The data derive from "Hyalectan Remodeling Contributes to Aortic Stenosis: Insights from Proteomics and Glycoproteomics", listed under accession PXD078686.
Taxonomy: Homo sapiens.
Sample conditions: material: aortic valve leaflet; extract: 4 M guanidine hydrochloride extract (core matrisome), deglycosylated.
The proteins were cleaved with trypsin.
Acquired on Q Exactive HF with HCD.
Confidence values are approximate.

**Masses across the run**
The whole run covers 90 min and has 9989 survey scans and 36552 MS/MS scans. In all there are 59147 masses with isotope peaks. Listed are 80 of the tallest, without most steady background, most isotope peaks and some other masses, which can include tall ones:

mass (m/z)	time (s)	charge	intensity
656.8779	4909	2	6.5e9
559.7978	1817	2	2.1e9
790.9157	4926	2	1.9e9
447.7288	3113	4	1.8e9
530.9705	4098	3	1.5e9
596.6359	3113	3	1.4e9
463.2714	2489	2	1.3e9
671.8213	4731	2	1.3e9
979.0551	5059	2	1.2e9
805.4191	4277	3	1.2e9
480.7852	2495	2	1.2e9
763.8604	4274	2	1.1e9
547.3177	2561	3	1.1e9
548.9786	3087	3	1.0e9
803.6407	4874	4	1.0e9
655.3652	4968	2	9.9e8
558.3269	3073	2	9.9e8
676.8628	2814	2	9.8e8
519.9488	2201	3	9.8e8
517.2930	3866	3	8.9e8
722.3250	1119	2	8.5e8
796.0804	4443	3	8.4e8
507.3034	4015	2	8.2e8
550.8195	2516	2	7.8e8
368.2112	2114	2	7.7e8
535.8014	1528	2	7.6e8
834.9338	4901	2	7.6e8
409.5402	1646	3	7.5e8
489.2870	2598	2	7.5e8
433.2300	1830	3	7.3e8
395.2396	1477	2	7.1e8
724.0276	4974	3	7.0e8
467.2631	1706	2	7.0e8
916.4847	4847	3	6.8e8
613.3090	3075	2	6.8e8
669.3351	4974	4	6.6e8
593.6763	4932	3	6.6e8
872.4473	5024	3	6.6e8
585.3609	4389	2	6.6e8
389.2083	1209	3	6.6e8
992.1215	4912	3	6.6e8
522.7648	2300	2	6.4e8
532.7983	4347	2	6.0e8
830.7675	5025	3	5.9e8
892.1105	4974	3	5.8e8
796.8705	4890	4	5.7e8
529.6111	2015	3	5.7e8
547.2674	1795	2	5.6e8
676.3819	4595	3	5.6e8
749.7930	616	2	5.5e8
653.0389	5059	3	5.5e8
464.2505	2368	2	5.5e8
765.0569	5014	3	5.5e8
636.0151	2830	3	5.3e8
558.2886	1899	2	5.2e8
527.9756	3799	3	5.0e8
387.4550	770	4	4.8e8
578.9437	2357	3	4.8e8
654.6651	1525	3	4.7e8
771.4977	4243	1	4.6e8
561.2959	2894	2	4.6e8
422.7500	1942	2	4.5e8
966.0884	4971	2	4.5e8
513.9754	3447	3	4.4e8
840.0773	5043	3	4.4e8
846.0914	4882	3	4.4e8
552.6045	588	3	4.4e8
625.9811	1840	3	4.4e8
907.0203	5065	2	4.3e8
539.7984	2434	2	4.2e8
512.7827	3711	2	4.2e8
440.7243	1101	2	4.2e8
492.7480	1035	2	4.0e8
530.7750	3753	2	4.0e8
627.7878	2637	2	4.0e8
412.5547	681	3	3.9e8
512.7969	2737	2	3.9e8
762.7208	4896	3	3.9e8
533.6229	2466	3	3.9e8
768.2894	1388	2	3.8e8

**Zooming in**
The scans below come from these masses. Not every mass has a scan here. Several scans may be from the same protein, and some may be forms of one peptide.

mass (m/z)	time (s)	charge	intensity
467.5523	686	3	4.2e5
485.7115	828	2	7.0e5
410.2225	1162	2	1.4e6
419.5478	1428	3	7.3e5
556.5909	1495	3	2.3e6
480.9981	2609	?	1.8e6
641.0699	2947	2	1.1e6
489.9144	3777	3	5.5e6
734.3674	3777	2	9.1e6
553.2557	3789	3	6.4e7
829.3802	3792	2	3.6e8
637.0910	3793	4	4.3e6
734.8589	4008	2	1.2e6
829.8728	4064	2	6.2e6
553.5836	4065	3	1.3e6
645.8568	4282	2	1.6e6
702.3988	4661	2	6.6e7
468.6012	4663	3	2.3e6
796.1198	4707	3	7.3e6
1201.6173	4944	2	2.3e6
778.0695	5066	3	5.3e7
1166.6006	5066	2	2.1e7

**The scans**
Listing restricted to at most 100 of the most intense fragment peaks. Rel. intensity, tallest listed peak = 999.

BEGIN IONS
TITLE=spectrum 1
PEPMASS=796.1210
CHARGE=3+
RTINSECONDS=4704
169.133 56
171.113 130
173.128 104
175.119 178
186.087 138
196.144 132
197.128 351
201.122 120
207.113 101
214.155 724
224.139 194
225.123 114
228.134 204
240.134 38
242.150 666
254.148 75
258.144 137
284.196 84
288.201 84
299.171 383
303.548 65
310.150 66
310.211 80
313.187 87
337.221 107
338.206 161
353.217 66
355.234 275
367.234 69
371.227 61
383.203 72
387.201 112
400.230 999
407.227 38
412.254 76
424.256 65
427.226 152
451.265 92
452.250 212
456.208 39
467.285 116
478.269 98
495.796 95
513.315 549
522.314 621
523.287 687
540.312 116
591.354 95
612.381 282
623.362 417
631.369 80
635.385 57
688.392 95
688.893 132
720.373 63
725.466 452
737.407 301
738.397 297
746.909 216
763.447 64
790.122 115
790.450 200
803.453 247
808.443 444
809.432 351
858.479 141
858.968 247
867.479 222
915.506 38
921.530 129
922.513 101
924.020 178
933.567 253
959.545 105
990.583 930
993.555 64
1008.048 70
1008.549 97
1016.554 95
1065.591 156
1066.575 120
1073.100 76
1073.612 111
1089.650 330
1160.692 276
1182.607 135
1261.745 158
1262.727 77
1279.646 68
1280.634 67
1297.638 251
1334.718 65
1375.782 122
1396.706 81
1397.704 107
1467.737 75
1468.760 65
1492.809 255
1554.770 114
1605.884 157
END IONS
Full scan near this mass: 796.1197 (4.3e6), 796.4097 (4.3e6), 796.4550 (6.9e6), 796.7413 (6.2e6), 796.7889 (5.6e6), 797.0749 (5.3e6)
Peak annotations: 175.12 [y(1)] | 400.23 [y(4)] | 513.32 [y(5)] | 612.38 [y(6)] | 725.47 [y(7)] | 933.57 [y(9)] | 467.29 [y(9)^2+] | 990.58 [y(10)] | 495.80 [y(10)^2+] | 1089.65 [y(11)] | 1160.69 [y(12)] | 1261.75 [y(13)] | 631.37 [y(13)^2+] | 1375.78 [y(14)] | 688.39 [y(14)^2+] | 242.15 [b(2)] | 355.23 [b(3)] | 540.31 [b(5)] | 383.20 [y(4)-NH3] | 224.14 [b(2)-H2O] | 225.12 [b(2)-NH3] | 337.22 [b(3)-H2O] | 338.21 [b(3)-NH3] | 451.27 [b(4)-H2O] | 452.25 [b(4)-NH3] | 523.29 [b(5)-NH3] | 635.39 [b(6)-H2O] | 763.45 [b(7)-H2O] | 214.16 [a(2)] | 171.11 [int AV] | 186.09 [int NA] | 228.13 [int IN] | 284.20 [int ALV] | 299.17 [int INA] | 310.21 [int VLP] | 313.19 [int ALQ] | 412.25 [int LINA] | 427.23 [int NALQ] | 688.89 [y(14)^2+ isotope]
Ranking:
#1 QLINALQIN[Deamidated]NTAVGHALVLPAGR isolated at M+2 0.75
#2 QLINALQINNTAVGHALVLPAGR isolated at M+3 0.10
#3 another sequence or form 0.15
Deamidation and a 13C precursor both add about 1 Da.

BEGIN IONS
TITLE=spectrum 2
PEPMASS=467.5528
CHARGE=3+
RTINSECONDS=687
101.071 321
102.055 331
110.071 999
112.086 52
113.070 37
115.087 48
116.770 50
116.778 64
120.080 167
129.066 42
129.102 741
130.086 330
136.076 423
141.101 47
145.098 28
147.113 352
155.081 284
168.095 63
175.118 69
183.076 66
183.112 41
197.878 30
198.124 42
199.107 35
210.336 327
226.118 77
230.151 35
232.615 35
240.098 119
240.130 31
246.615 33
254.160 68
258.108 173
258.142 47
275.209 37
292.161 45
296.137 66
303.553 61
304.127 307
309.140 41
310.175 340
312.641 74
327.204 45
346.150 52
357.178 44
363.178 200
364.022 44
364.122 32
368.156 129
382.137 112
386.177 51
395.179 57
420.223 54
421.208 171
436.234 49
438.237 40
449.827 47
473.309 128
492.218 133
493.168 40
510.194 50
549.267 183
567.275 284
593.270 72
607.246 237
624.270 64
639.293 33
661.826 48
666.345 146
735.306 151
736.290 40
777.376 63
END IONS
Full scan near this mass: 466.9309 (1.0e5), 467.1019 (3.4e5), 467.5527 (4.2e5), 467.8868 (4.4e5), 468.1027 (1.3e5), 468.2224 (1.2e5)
Peak annotations: 147.11 [y(1)] | 310.18 [y(2)] | 438.24 [y(3)] | 567.28 [y(4)] | 666.35 [y(5)] | 226.12 [b(2)] | 363.18 [b(3)] | 492.22 [b(4)] | 246.62 [b(4)^2+] | 607.25 [b(5)] | 304.13 [b(5)^2+] | 735.31 [b(6)] | 368.16 [b(6)^2+] | 129.10 [y(1)-H2O] | 130.09 [y(1)-NH3] | 420.22 [y(3)-H2O] | 421.21 [y(3)-NH3] | 549.27 [y(4)-H2O] | 777.38 [y(6)-NH3] | 346.15 [b(3)-NH3] | 198.12 [a(2)] | 240.10 [int EQ-H2O] | 258.11 [int EQ] | 357.18 [int QVE] | 382.14 [int HED] | 510.19 [int QHED] | 101.07 [imm(Q)] | 102.06 [imm(E)] | 110.07 [imm(H)] | 136.08 [imm(Y)]
Ranking:
#1 [Delta:H(2)C(2)]-AQHEDQVEQYK 0.90

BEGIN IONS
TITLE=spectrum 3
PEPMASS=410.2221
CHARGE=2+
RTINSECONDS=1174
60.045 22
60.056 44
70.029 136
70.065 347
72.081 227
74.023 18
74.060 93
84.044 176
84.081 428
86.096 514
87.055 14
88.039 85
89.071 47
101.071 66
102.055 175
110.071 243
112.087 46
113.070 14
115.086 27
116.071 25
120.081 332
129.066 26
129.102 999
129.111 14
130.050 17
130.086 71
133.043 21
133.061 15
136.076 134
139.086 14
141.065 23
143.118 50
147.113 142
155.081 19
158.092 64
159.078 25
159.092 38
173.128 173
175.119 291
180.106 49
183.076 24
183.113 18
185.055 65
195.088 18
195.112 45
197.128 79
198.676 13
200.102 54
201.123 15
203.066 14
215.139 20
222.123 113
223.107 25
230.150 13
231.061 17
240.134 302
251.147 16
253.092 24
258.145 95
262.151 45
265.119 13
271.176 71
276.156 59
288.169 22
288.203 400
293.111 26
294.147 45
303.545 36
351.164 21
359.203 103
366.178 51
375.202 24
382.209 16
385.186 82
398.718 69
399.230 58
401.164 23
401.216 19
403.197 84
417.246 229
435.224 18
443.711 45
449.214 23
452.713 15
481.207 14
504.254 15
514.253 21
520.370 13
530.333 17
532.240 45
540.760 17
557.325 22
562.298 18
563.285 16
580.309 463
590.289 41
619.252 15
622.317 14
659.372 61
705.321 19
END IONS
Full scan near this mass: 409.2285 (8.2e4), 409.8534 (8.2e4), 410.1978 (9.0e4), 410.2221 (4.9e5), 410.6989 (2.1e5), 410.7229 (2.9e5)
Peak annotations: 175.12 [y(1)] | 288.20 [y(2)] | 417.25 [y(3)] | 530.33 [y(4)] | 159.08 [b(2)] | 403.20 [b(4)] | 532.24 [b(5)] | 158.09 [y(1)-NH3] | 271.18 [y(2)-NH3] | 399.23 [y(3)-H2O] | 141.07 [b(2)-H2O] | 385.19 [b(4)-H2O] | 74.06 [a(1)] | 401.22 [precursor-H2O^2+] | 84.04 [imm(E-H2O)] | 86.10 [imm(L/I)] | 102.06 [imm(E)] | 112.09 [imm(R-NH3)]
Ranking:
#1 TGMLELR 0.99

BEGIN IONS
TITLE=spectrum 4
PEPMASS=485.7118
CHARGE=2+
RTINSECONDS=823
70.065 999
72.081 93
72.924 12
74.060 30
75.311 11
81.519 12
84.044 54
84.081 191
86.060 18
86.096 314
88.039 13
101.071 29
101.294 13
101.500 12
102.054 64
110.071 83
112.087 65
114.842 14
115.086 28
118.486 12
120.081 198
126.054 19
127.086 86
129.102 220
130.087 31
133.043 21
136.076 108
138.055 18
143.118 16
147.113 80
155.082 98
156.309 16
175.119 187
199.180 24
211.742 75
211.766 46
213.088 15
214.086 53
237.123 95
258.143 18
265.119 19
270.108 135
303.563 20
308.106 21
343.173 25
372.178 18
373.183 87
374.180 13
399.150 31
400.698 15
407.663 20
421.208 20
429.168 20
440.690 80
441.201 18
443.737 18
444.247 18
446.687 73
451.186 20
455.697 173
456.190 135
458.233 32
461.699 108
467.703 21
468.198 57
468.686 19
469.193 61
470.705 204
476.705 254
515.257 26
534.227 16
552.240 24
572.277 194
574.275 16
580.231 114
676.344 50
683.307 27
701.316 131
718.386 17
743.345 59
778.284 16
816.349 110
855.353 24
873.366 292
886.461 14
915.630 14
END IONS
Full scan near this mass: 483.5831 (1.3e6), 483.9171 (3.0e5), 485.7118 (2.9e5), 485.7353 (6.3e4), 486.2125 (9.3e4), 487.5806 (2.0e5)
Peak annotations: 175.12 [y(1)] | 458.23 [y(4)] | 515.26 [y(5)] | 572.28 [y(6)] | 701.32 [y(7)] | 816.35 [y(8)] | 873.37 [y(9)] | 155.08 [b(2)] | 270.11 [b(3)] | 399.15 [b(4)] | 343.17 [y(3)-H2O] | 683.31 [y(7)-H2O] | 855.35 [y(9)-H2O] | 127.09 [a(2)] | 476.71 [precursor-H2O^2+] | 70.07 [imm(P)] | 84.04 [imm(E-H2O)] | 88.04 [imm(D)] | 102.05 [imm(E)] | 112.09 [imm(R-NH3)]
Ranking:
#1 PGDEGGPGER 0.90

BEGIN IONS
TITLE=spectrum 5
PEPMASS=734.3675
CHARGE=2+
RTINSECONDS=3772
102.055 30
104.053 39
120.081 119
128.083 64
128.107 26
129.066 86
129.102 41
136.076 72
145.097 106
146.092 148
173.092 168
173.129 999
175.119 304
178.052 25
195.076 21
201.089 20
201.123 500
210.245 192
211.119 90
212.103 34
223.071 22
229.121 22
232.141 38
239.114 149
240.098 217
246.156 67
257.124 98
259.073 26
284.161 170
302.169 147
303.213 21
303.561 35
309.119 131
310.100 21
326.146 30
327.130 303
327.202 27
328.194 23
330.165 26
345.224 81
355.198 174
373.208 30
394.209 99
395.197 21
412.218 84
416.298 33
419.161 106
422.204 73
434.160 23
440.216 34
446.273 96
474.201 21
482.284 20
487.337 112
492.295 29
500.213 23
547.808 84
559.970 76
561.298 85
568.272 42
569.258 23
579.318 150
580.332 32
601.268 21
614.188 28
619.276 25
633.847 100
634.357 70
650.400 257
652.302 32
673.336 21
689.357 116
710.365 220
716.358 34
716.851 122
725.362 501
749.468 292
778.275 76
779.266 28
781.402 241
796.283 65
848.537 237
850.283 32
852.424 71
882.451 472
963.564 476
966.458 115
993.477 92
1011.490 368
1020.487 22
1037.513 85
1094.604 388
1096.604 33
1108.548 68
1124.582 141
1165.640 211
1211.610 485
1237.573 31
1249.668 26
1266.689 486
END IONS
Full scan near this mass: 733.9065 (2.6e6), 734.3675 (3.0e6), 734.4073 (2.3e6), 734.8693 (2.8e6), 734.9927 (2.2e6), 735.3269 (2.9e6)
Peak annotations: 175.12 [y(1)] | 246.16 [y(2)] | 345.22 [y(3)] | 492.30 [y(4)] | 579.32 [y(5)] | 710.37 [y(6)] | 781.40 [y(7)] | 882.45 [y(8)] | 1011.49 [y(9)] | 1124.58 [y(10)] | 1211.61 [y(11)] | 257.12 [b(2)] | 328.19 [y(3)-NH3] | 993.48 [y(9)-H2O] | 239.11 [b(2)-H2O] | 240.10 [b(2)-NH3] | 326.15 [b(3)-H2O] | 327.13 [b(3)-NH3] | 440.22 [b(4)-NH3] | 568.27 [b(5)-H2O] | 569.26 [b(5)-NH3] | 725.36 [precursor-H2O^2+] | 330.17 [int SLE] | 102.06 [imm(E)] | 104.05 [imm(M)] | 120.08 [imm(F)]
Ranking:
#1 QQSLETAMSFVAR 0.99

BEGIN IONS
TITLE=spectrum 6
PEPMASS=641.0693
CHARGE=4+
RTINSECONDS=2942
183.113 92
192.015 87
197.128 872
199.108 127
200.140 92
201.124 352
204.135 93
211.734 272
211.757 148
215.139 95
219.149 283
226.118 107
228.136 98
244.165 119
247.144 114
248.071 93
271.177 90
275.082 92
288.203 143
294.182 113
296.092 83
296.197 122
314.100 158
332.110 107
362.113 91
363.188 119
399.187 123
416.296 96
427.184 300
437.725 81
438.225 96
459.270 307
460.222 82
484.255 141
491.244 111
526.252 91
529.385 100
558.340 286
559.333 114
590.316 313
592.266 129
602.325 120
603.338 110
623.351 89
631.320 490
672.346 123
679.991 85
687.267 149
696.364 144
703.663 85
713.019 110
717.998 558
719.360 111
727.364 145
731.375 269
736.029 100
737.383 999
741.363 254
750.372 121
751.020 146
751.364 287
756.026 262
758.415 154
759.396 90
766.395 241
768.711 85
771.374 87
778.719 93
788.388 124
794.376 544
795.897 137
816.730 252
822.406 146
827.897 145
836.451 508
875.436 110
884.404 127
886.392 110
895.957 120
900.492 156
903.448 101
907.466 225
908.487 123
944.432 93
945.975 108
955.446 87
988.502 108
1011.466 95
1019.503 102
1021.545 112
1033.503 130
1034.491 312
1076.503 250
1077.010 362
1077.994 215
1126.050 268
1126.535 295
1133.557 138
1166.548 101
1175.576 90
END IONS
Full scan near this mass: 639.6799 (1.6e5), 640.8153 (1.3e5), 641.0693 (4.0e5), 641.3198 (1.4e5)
Peak annotations: 459.27 [y(4)] | 558.34 [y(5)] | 900.49 [y(8)] | 727.36 [y(12)^2+] | 827.90 [y(14)^2+] | 768.71 [y(19)^3+] | 484.26 [b(4)] | 631.32 [b(5)] | 794.38 [b(6)] | 907.47 [b(7)] | 795.90 [y(14)-CH4SO^2+] | 875.44 [y(15)-H2O^2+] | 944.43 [b(15)-NH3^2+] | 766.40 [a(6)]
Ranking:
#1 TRPEFYLNSYM[Oxidation]N[Deamidated]KQDVVNAVR 0.65
#2 TRPEFYLN[Deamidated]SYM[Oxidation]NKQDVVNAVR 0.05
#3 another sequence or form 0.30
These differ only in where the modification sits.

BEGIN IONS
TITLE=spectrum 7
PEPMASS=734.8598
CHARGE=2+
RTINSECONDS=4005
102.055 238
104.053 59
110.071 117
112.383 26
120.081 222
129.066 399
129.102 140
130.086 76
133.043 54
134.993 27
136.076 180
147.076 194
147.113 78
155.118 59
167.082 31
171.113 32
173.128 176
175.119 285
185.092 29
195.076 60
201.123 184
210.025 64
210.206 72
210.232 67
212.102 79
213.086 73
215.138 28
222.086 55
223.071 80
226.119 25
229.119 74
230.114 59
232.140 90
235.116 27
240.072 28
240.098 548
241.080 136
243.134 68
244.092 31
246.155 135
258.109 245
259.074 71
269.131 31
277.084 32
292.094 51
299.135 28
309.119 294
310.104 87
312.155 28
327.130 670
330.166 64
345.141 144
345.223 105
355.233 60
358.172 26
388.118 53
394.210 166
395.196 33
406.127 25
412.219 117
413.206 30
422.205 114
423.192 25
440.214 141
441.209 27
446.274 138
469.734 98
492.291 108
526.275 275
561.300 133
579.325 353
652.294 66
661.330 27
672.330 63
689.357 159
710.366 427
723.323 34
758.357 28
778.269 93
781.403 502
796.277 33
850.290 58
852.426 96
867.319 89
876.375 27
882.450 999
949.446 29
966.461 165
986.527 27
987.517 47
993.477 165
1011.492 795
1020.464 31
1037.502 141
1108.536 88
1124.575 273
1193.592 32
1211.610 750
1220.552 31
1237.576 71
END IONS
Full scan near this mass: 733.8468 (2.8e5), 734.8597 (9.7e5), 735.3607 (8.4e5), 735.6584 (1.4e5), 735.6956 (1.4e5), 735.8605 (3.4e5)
Against scan 5, the neutral mass is about 0.98 Da heavier. Shared peaks include that scan's y(4), y(5), y(6), y(7), y(8), y(9), y(10) and y(11). Shifted by that mass: scan 5's b(2) to 258.11.
Peak annotations: 175.12 [y(1)] | 246.16 [y(2)] | 345.22 [y(3)] | 492.29 [y(4)] | 579.33 [y(5)] | 710.37 [y(6)] | 781.40 [y(7)] | 882.45 [y(8)] | 1011.49 [y(9)] | 1124.58 [y(10)] | 1211.61 [y(11)] | 258.11 [b(2)] | 345.14 [b(3)] | 993.48 [y(9)-H2O] | 1193.59 [y(11)-H2O] | 661.33 [y(12)-H2O^2+] | 240.10 [b(2)-H2O] | 241.08 [b(2)-NH3] | 327.13 [b(3)-H2O] | 440.21 [b(4)-H2O] | 102.06 [a(1)] | 230.11 [a(2)] | 171.11 [int VA] | 173.13 [int SL-CO] | 201.12 [int SL] | 215.14 [int LE-CO] | 243.13 [int LE] | 312.16 [int SLE-H2O] | 330.17 [int SLE] | 104.05 [imm(M)] | 120.08 [imm(F)]
Ranking:
#1 Q[Deamidated]QSLETAMSFVAR 0.95

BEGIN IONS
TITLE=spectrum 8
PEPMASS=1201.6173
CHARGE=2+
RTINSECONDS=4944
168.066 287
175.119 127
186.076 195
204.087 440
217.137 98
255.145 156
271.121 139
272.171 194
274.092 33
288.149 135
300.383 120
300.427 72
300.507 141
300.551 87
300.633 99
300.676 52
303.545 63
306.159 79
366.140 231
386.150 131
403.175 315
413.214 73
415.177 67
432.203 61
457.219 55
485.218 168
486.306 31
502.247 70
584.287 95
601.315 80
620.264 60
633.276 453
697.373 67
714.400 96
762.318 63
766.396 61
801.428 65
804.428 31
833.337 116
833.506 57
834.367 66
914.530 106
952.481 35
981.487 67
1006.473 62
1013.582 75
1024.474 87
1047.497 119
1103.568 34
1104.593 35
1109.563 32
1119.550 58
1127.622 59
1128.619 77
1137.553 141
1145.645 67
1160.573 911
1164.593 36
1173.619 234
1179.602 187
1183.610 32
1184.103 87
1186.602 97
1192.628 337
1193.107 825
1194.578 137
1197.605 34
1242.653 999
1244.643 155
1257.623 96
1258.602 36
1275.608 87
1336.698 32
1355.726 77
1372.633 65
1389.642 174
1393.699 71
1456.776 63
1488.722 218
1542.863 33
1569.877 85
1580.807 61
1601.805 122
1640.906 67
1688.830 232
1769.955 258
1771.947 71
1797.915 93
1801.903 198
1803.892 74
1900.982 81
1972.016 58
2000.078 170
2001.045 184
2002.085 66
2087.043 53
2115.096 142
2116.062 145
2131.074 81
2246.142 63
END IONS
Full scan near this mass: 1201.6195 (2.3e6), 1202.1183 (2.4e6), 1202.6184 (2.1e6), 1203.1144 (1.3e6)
Peak annotations: 175.12 [y(1)] | 272.17 [y(2)] | 432.20 [y(3)] | 633.28 [y(5)] | 762.32 [y(6)] | 1047.50 [y(9)] | 1160.57 [y(10)] | 1275.61 [y(11)] | 1389.64 [y(12)] | 1488.72 [y(13)] | 1601.81 [y(14)] | 1688.83 [y(15)] | 1801.90 [y(16)] | 1900.98 [y(17)] | 2000.08 [y(18)] | 2115.10 [y(19)] | 288.15 [b(2)] | 403.18 [b(3)] | 502.25 [b(4)] | 601.32 [b(5)] | 714.40 [b(6)] | 801.43 [b(7)] | 914.53 [b(8)] | 1013.58 [b(9)] | 1127.62 [b(10)] | 1242.65 [b(11)] | 1355.73 [b(12)] | 1456.78 [b(13)] | 1569.88 [b(14)] | 1640.91 [b(15)] | 1769.96 [b(16)] | 2131.07 [b(19)] | 255.15 [y(2)-NH3] | 415.18 [y(3)-NH3] | 1372.63 [y(12)-NH3] | 271.12 [b(2)-NH3] | 386.15 [b(3)-NH3] | 485.22 [b(4)-NH3] | 584.29 [b(5)-NH3] | 697.37 [b(6)-NH3] | 1192.63 [precursor-H2O^2+] | 1193.11 [precursor-NH3^2+] | 1128.62 [b(10) isotope]
Ranking:
#1 MRDVVLSIVNDLTIAESNC[Carbamidomethyl]PR 0.99

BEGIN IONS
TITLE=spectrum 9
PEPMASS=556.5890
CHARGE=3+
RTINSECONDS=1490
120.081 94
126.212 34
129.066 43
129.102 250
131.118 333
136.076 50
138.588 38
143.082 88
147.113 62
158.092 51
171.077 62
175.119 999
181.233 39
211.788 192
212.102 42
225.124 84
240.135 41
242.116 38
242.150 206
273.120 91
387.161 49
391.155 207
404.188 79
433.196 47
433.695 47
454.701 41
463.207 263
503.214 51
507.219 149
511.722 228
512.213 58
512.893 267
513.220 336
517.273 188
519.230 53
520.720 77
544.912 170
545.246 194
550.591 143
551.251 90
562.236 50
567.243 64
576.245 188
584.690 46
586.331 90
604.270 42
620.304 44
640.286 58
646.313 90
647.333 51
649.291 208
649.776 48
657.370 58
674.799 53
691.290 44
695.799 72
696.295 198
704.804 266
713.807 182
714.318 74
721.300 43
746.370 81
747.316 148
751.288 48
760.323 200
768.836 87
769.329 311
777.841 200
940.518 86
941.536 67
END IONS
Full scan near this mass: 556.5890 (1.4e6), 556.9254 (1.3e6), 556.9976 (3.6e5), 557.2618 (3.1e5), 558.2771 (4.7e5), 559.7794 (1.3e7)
Peak annotations: 175.12 [y(1)] | 404.19 [y(3)] | 517.27 [y(4)] | 646.31 [y(5)] | 520.72 [y(8)^2+] | 649.29 [y(10)^2+] | 433.20 [y(10)^3+] | 713.81 [y(11)^2+] | 777.84 [y(12)^2+] | 242.15 [b(2)] | 391.16 [b(6)^2+] | 511.72 [b(8)^2+] | 576.25 [b(9)^2+] | 747.32 [b(12)^2+] | 158.09 [y(1)-NH3] | 273.12 [y(2)-NH3] | 387.16 [y(3)-NH3] | 512.21 [y(8)-NH3^2+] | 640.29 [y(10)-H2O^2+] | 704.80 [y(11)-H2O^2+] | 768.84 [y(12)-H2O^2+] | 769.33 [y(12)-NH3^2+] | 225.12 [b(2)-NH3] | 503.21 [b(8)-NH3^2+] | 567.24 [b(9)-H2O^2+] | 550.59 [precursor-H2O^3+]
Ranking:
#1 LQEKEDLQELNDR with a calcium ion in place of two protons (+37.947 Da); the site is not settled 0.90

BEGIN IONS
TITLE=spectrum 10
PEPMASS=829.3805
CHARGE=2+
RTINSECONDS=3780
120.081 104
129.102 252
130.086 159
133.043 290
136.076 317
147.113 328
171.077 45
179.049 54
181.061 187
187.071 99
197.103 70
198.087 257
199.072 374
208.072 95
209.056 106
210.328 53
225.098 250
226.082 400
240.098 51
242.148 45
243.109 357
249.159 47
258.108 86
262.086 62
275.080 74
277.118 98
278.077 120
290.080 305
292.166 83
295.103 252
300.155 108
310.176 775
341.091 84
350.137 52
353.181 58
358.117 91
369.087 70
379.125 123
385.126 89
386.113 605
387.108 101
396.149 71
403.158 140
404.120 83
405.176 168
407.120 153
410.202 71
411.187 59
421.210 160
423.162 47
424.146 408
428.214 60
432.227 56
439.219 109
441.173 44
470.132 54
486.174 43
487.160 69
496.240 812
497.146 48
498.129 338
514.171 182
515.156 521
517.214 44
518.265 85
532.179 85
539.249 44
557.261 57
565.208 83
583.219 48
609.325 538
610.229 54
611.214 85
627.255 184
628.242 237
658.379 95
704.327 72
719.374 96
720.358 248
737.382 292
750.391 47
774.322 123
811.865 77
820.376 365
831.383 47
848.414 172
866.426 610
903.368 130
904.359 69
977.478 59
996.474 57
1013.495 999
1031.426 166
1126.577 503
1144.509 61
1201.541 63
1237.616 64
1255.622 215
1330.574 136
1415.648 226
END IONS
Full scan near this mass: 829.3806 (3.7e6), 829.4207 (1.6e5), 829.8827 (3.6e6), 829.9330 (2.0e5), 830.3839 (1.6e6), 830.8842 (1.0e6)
Peak annotations: 147.11 [y(1)] | 310.18 [y(2)] | 439.22 [y(3)] | 496.24 [y(4)] | 609.33 [y(5)] | 737.38 [y(6)] | 866.43 [y(7)] | 1013.50 [y(8)] | 1126.58 [y(9)] | 1255.62 [y(10)] | 1415.65 [y(11)] | 243.11 [b(2)] | 532.18 [b(4)] | 129.10 [y(1)-H2O] | 130.09 [y(1)-NH3] | 292.17 [y(2)-H2O] | 421.21 [y(3)-H2O] | 719.37 [y(6)-H2O] | 720.36 [y(6)-NH3] | 848.41 [y(7)-H2O] | 996.47 [y(8)-NH3] | 1237.62 [y(10)-H2O] | 225.10 [b(2)-H2O] | 226.08 [b(2)-NH3] | 385.13 [b(3)-H2O] | 386.11 [b(3)-NH3] | 514.17 [b(4)-H2O] | 515.16 [b(4)-NH3] | 627.26 [b(5)-H2O] | 628.24 [b(5)-NH3] | 774.32 [b(6)-H2O] | 903.37 [b(7)-H2O] | 904.36 [b(7)-NH3] | 1031.43 [b(8)-H2O] | 1144.51 [b(9)-H2O] | 1201.54 [b(10)-H2O] | 1330.57 [b(11)-H2O] | 820.38 [precursor-H2O^2+] | 187.07 [int GE] | 240.10 [int EQ-H2O] | 242.15 [int QL] | 258.11 [int EQ] | 262.09 [int C[Carbamidomethyl]E-CO] | 275.08 [int NC[Carbamidomethyl]] | 277.12 [int FE] | 290.08 [int C[Carbamidomethyl]E] | 300.16 [int LGE] | 350.14 [int GEY] | 405.18 [int FEQ] | 428.21 [int EQLG] | 518.27 [int LFEQ] | 120.08 [imm(F)] | 133.04 [imm(C(cam))] | 136.08 [imm(Y)]
Ranking:
#1 QNC[Carbamidomethyl]ELFEQLGEYK 0.99

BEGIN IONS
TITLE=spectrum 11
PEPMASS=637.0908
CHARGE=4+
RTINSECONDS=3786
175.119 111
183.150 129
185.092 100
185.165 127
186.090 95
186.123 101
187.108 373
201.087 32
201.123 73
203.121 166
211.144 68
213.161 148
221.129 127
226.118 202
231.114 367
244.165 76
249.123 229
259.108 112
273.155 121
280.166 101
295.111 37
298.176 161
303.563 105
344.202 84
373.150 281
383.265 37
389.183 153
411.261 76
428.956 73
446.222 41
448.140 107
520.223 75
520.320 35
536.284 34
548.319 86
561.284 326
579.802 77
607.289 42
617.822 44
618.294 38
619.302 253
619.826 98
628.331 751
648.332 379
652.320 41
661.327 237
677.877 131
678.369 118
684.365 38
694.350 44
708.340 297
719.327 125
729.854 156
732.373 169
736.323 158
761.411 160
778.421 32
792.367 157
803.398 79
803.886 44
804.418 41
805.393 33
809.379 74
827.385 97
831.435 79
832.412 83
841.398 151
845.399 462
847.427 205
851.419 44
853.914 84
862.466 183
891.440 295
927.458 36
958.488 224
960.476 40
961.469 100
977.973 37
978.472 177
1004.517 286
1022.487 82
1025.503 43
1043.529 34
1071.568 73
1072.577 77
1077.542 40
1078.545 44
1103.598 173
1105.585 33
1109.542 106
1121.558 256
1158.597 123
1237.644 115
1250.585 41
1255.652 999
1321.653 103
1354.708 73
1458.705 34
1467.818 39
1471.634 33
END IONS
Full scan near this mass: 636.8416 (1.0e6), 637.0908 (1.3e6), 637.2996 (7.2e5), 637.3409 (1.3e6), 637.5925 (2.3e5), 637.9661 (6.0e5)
Peak annotations: 175.12 [y(1)] | 694.35 [y(6)] | 809.38 [y(7)] | 1121.56 [y(10)] | 561.28 [y(10)^2+] | 617.82 [y(11)^2+] | 213.16 [b(2)] | 761.41 [b(13)^2+] | 1043.53 [b(18)^2+] | 185.17 [a(2)]
Ranking:
#1 VLVNERVMPIC[Carbamidomethyl]LPSKN[Deamidated]YAEVGR 0.45
#2 another sequence or form 0.55

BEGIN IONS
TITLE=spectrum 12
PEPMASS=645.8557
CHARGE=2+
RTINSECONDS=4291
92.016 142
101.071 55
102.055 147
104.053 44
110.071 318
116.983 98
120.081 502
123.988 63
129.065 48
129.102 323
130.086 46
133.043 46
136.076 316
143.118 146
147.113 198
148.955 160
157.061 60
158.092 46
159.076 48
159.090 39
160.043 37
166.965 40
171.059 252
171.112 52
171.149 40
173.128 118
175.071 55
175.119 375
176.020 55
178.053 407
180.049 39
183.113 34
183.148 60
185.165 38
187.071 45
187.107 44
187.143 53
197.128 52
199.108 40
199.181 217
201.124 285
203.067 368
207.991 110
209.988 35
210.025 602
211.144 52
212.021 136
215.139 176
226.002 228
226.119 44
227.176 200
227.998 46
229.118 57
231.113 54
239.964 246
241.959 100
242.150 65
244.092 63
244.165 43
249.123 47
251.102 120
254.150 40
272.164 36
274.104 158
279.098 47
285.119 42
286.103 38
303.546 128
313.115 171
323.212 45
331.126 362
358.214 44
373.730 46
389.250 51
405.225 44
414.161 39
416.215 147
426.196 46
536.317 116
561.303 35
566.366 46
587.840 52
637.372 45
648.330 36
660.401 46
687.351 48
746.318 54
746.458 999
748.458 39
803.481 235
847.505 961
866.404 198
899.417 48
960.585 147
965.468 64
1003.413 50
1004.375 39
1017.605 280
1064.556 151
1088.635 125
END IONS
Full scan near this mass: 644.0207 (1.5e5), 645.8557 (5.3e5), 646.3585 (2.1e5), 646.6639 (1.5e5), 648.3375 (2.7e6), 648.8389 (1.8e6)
Peak annotations: 175.12 [y(1)] | 389.25 [y(3)] | 536.32 [y(4)] | 746.46 [y(6)] | 373.73 [y(6)^2+] | 847.51 [y(7)] | 960.59 [y(8)] | 1017.61 [y(9)] | 1088.64 [y(10)] | 203.07 [b(2)] | 274.10 [b(3)] | 331.13 [b(4)] | 158.09 [y(1)-NH3] | 313.12 [b(4)-H2O] | 426.20 [b(5)-H2O] | 175.07 [a(2)] | 242.15 [int AGI] | 244.09 [int DAG] | 358.21 [int PLF] | 120.08 [imm(F)]
Ranking:
#1 SDAGITPLFLTR 0.99

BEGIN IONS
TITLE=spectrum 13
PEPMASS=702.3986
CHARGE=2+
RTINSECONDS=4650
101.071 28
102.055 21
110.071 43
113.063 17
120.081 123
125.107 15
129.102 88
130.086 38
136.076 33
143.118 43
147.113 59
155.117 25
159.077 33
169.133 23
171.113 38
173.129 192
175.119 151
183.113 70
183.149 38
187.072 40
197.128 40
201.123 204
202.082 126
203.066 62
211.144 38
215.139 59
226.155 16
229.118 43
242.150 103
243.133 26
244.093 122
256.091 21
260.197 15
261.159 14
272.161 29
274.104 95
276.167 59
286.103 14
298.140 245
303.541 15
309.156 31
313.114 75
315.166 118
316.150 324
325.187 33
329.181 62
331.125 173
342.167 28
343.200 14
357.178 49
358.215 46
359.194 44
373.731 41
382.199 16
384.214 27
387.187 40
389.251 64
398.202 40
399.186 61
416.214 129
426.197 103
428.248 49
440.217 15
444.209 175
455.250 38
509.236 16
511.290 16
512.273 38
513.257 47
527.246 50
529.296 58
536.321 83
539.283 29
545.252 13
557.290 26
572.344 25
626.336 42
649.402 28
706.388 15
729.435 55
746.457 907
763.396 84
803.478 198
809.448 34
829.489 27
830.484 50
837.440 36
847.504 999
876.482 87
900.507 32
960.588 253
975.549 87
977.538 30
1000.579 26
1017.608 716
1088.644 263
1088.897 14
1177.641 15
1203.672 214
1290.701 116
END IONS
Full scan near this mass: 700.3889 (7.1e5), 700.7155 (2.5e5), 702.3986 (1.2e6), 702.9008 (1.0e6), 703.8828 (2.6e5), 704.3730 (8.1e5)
Against scan 12, the neutral mass is about 113.09 Da heavier. Shared peaks include that scan's y(3), y(4), y(6), y(6)^2+, y(7), y(8), y(9) and y(10). Moved by the same mass: that scan's b(2) to 316.15 (b(3) here), b(3) to 387.19 (b(4) here), b(4) to 444.21 (b(5) here).
Peak annotations: 175.12 [y(1)] | 276.17 [y(2)] | 389.25 [y(3)] | 536.32 [y(4)] | 649.40 [y(5)] | 746.46 [y(6)] | 373.73 [y(6)^2+] | 847.50 [y(7)] | 960.59 [y(8)] | 1017.61 [y(9)] | 1088.64 [y(10)] | 1203.67 [y(11)] | 1290.70 [y(12)] | 201.12 [b(2)] | 316.15 [b(3)] | 387.19 [b(4)] | 444.21 [b(5)] | 557.29 [b(6)] | 729.44 [y(6)-NH3] | 829.49 [y(7)-H2O] | 830.48 [y(7)-NH3] | 1000.58 [y(9)-NH3] | 183.11 [b(2)-H2O] | 298.14 [b(3)-H2O] | 426.20 [b(5)-H2O] | 539.28 [b(6)-H2O] | 173.13 [a(2)] | 359.19 [a(4)] | 416.21 [a(5)] | 529.30 [a(6)] | 143.12 [int GI-CO] | 159.08 [int DA-CO] | 171.11 [int GI] | 183.15 [int PL-CO] | 187.07 [int DA] | 197.13 [int IT-H2O] | 203.07 [int SD] | 211.14 [int PL] | 215.14 [int IT] | 242.15 [int AGI] | 244.09 [int DAG] | 256.09 [int SDA-H2O] | 261.16 [int LF] | 272.16 [int GIT] | 274.10 [int SDA] | 331.13 [int SDAG] | 343.20 [int AGIT] | 357.18 [int DAGI] | 358.22 [int PLF] | 572.34 [int PLFLT] | 120.08 [imm(F)]
Ranking:
#1 LSDAGITPLFLTR 0.99

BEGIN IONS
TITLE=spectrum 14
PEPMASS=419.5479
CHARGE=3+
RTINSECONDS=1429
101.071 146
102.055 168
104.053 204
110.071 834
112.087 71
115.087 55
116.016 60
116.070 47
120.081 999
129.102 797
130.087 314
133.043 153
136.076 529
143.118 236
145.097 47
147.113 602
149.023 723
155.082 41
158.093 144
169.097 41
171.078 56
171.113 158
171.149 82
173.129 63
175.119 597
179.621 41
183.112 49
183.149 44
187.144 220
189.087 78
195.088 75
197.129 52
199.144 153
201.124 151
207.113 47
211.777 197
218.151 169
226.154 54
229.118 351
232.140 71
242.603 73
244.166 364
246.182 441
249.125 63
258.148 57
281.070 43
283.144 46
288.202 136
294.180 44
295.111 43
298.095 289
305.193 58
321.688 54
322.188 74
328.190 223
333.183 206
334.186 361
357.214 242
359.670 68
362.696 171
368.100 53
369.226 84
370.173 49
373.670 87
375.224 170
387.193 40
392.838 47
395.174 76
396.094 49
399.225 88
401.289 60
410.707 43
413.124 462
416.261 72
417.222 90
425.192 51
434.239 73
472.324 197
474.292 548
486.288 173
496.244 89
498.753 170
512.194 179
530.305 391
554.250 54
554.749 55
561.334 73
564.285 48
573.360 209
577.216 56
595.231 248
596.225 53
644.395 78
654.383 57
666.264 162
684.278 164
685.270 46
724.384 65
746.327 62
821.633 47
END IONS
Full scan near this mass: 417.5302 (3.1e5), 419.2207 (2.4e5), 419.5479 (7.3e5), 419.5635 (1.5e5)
Peak annotations: 147.11 [y(1)] | 246.18 [y(2)] | 375.22 [y(3)] | 474.29 [y(4)] | 573.36 [y(5)] | 644.40 [y(6)] | 298.10 [b(2)] | 413.12 [b(3)] | 512.19 [b(4)] | 684.28 [b(6)] | 129.10 [y(1)-H2O] | 130.09 [y(1)-NH3] | 357.21 [y(3)-H2O] | 595.23 [b(5)-H2O] | 666.26 [b(6)-H2O] | 133.04 [a(1)] | 328.19 [int VVE] | 399.23 [int AVVE] | 102.06 [imm(E)] | 110.07 [imm(H)]
Ranking:
#1 C[Carbamidomethyl]HDVTAVVEVK 0.99

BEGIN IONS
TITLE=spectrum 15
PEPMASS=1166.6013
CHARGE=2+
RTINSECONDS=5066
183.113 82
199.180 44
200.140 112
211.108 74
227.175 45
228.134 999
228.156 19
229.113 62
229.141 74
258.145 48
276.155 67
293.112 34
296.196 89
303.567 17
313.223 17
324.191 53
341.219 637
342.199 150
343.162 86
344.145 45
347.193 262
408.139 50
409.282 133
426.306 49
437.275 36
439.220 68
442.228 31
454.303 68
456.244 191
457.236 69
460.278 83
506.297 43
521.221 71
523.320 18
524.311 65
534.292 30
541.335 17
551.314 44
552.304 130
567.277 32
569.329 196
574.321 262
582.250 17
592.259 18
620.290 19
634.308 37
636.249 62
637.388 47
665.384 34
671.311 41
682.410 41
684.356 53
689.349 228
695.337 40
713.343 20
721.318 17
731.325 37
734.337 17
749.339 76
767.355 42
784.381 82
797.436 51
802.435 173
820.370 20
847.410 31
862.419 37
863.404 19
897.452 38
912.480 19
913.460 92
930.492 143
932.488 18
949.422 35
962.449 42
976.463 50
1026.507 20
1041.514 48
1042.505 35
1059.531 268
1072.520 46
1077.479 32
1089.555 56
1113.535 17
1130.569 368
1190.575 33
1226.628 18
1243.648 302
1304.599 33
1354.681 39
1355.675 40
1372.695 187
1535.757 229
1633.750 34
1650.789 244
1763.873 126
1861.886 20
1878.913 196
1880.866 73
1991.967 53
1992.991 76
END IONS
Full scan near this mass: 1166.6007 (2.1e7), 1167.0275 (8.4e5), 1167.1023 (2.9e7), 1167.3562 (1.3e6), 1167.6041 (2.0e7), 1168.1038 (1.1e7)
Peak annotations: 276.16 [y(2)] | 347.19 [y(3)] | 460.28 [y(4)] | 574.32 [y(5)] | 689.35 [y(6)] | 802.44 [y(7)] | 930.49 [y(8)] | 1059.53 [y(9)] | 1130.57 [y(10)] | 1243.65 [y(11)] | 1372.70 [y(12)] | 1535.76 [y(13)] | 1650.79 [y(14)] | 1763.87 [y(15)] | 1878.91 [y(16)] | 1991.97 [y(17)] | 228.13 [b(2)] | 341.22 [b(3)] | 454.30 [b(4)] | 569.33 [b(5)] | 682.41 [b(6)] | 797.44 [b(7)] | 1089.56 [b(9)] | 258.15 [y(2)-H2O] | 912.48 [y(8)-H2O] | 913.46 [y(8)-NH3] | 1041.51 [y(9)-H2O] | 1042.51 [y(9)-NH3] | 1113.54 [y(10)-NH3] | 1226.63 [y(11)-NH3] | 1354.68 [y(12)-H2O] | 1355.68 [y(12)-NH3] | 1633.75 [y(14)-NH3] | 1861.89 [y(16)-NH3] | 211.11 [b(2)-NH3] | 324.19 [b(3)-NH3] | 437.28 [b(4)-NH3] | 551.31 [b(5)-H2O] | 552.30 [b(5)-NH3] | 665.38 [b(6)-NH3] | 1072.52 [b(9)-NH3] | 200.14 [a(2)] | 313.22 [a(3)] | 426.31 [a(4)] | 541.34 [a(5)] | 199.18 [int LL-CO] | 227.18 [int LL] | 293.11 [int YE] | 343.16 [int LDN] | 344.15 [int DLD] | 408.14 [int DYE] | 442.23 [int LAEQ] | 456.24 [int NLLD] | 521.22 [int LDYE]
Ranking:
#1 LNLLDLDYELAEQLDNIAEK 0.99

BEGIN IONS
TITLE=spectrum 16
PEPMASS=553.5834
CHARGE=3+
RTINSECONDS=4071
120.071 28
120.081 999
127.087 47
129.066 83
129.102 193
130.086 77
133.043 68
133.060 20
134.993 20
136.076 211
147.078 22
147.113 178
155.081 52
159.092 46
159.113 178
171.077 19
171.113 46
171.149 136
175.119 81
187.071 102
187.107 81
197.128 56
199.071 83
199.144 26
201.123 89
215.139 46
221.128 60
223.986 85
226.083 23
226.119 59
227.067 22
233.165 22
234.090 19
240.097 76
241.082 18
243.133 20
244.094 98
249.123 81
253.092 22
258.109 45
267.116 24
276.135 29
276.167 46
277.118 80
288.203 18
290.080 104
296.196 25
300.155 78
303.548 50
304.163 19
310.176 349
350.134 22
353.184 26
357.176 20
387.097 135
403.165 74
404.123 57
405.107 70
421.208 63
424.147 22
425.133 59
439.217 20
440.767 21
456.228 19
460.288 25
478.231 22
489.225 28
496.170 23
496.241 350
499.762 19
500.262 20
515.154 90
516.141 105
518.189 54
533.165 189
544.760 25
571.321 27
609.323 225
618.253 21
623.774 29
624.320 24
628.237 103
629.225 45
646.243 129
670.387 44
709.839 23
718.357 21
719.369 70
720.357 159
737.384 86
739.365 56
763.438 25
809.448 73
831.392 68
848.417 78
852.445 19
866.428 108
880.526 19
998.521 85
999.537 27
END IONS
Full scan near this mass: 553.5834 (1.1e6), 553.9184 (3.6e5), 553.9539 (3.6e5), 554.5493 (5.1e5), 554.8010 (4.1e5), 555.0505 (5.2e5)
Against scan 10, the neutral mass is about 0.98 Da heavier. Shared peaks include that scan's y(1), y(2), y(3), y(4), y(5), y(6) and y(7). Shifted by that mass: that scan's b(2) to 244.09, b(4) to 533.17.
Peak annotations: 147.11 [y(1)] | 310.18 [y(2)] | 439.22 [y(3)] | 496.24 [y(4)] | 609.32 [y(5)] | 737.38 [y(6)] | 866.43 [y(7)] | 244.09 [b(2)] | 404.12 [b(3)] | 533.17 [b(4)] | 646.24 [b(5)] | 129.10 [y(1)-H2O] | 130.09 [y(1)-NH3] | 147.08 [y(2)-NH3^2+] | 421.21 [y(3)-H2O] | 478.23 [y(4)-H2O] | 719.37 [y(6)-H2O] | 720.36 [y(6)-NH3] | 848.42 [y(7)-H2O] | 226.08 [b(2)-H2O] | 227.07 [b(2)-NH3] | 387.10 [b(3)-NH3] | 515.15 [b(4)-H2O] | 516.14 [b(4)-NH3] | 628.24 [b(5)-H2O] | 629.23 [b(5)-NH3] | 618.25 [a(5)] | 171.11 [int LG] | 187.07 [int GE] | 215.14 [int EL-CO] | 240.10 [int EQ-H2O] | 243.13 [int EL] | 249.12 [int FE-CO] | 258.11 [int EQ] | 277.12 [int FE] | 290.08 [int C[Carbamidomethyl]E] | 300.16 [int LGE] | 350.13 [int GEY] | 403.17 [int C[Carbamidomethyl]EL] | 405.11 [int N[Deamidated]C[Carbamidomethyl]E] | 518.19 [int N[Deamidated]C[Carbamidomethyl]EL] | 120.08 [imm(F)] | 133.04 [imm(C(cam))] | 136.08 [imm(Y)]
Ranking:
#1 QN[Deamidated]C[Carbamidomethyl]ELFEQLGEYK 0.99

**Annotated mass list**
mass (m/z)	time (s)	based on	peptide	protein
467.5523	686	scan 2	[Delta:H(2)C(2)]-AQHEDQVEQYK	LMNA
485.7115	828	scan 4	PGDEGGPGER	COL6A3
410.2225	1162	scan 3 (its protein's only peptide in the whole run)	TGMLELR	ARAP3 (rests on one peptide)
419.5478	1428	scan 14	C[Carbamidomethyl]HDVTAVVEVK	FRZB
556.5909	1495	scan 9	LQEKEDLQELNDR with a calcium ion in place of two protons (+37.947 Da); the site is not settled	LMNA
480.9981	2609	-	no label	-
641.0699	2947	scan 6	TRPEFYLNSYM[Oxidation]N[Deamidated]KQDVVNAVR (uncertain)	COL6A3, if the peptide is right
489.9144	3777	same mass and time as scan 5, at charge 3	QQSLETAMSFVAR	COL6A3
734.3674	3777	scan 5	QQSLETAMSFVAR	COL6A3
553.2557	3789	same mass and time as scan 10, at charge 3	QNC[Carbamidomethyl]ELFEQLGEYK	ALB
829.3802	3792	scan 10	QNC[Carbamidomethyl]ELFEQLGEYK	ALB
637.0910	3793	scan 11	VLVNERVMPIC[Carbamidomethyl]LPSKN[Deamidated]YAEVGR (only a guess)	HPR, if the peptide is right
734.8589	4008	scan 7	Q[Deamidated]QSLETAMSFVAR	COL6A3
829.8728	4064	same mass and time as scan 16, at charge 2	QN[Deamidated]C[Carbamidomethyl]ELFEQLGEYK	ALB
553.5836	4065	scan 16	QN[Deamidated]C[Carbamidomethyl]ELFEQLGEYK	ALB
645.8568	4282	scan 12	SDAGITPLFLTR	COL6A3
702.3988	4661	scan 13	LSDAGITPLFLTR	COL6A3
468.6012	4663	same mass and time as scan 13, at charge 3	LSDAGITPLFLTR	COL6A3
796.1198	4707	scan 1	QLINALQIN[Deamidated]NTAVGHALVLPAGR isolated at M+2 (uncertain)	COL6A3, if the peptide is right
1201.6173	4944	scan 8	MRDVVLSIVNDLTIAESNC[Carbamidomethyl]PR	COL6A3
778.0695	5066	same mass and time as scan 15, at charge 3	LNLLDLDYELAEQLDNIAEK	COL6A3
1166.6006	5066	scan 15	LNLLDLDYELAEQLDNIAEK	COL6A3

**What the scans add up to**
- Scans 2 and 9: 2 peptides of Prelamin-A/C (LMNA, P02545). These scans cover residues 29-41 and 250-260 of its 664 residues.
- Scans 4, 5, 7, 8, 12, 13 and 15: 6 peptides of Collagen alpha-3(VI) chain (COL6A3, P12111). These scans cover residues 2008-2027, 2064-2073, 2421-2441, 2484-2496 and 2533-2545 of its 3177 residues. Scans 1 and 6 may belong here too.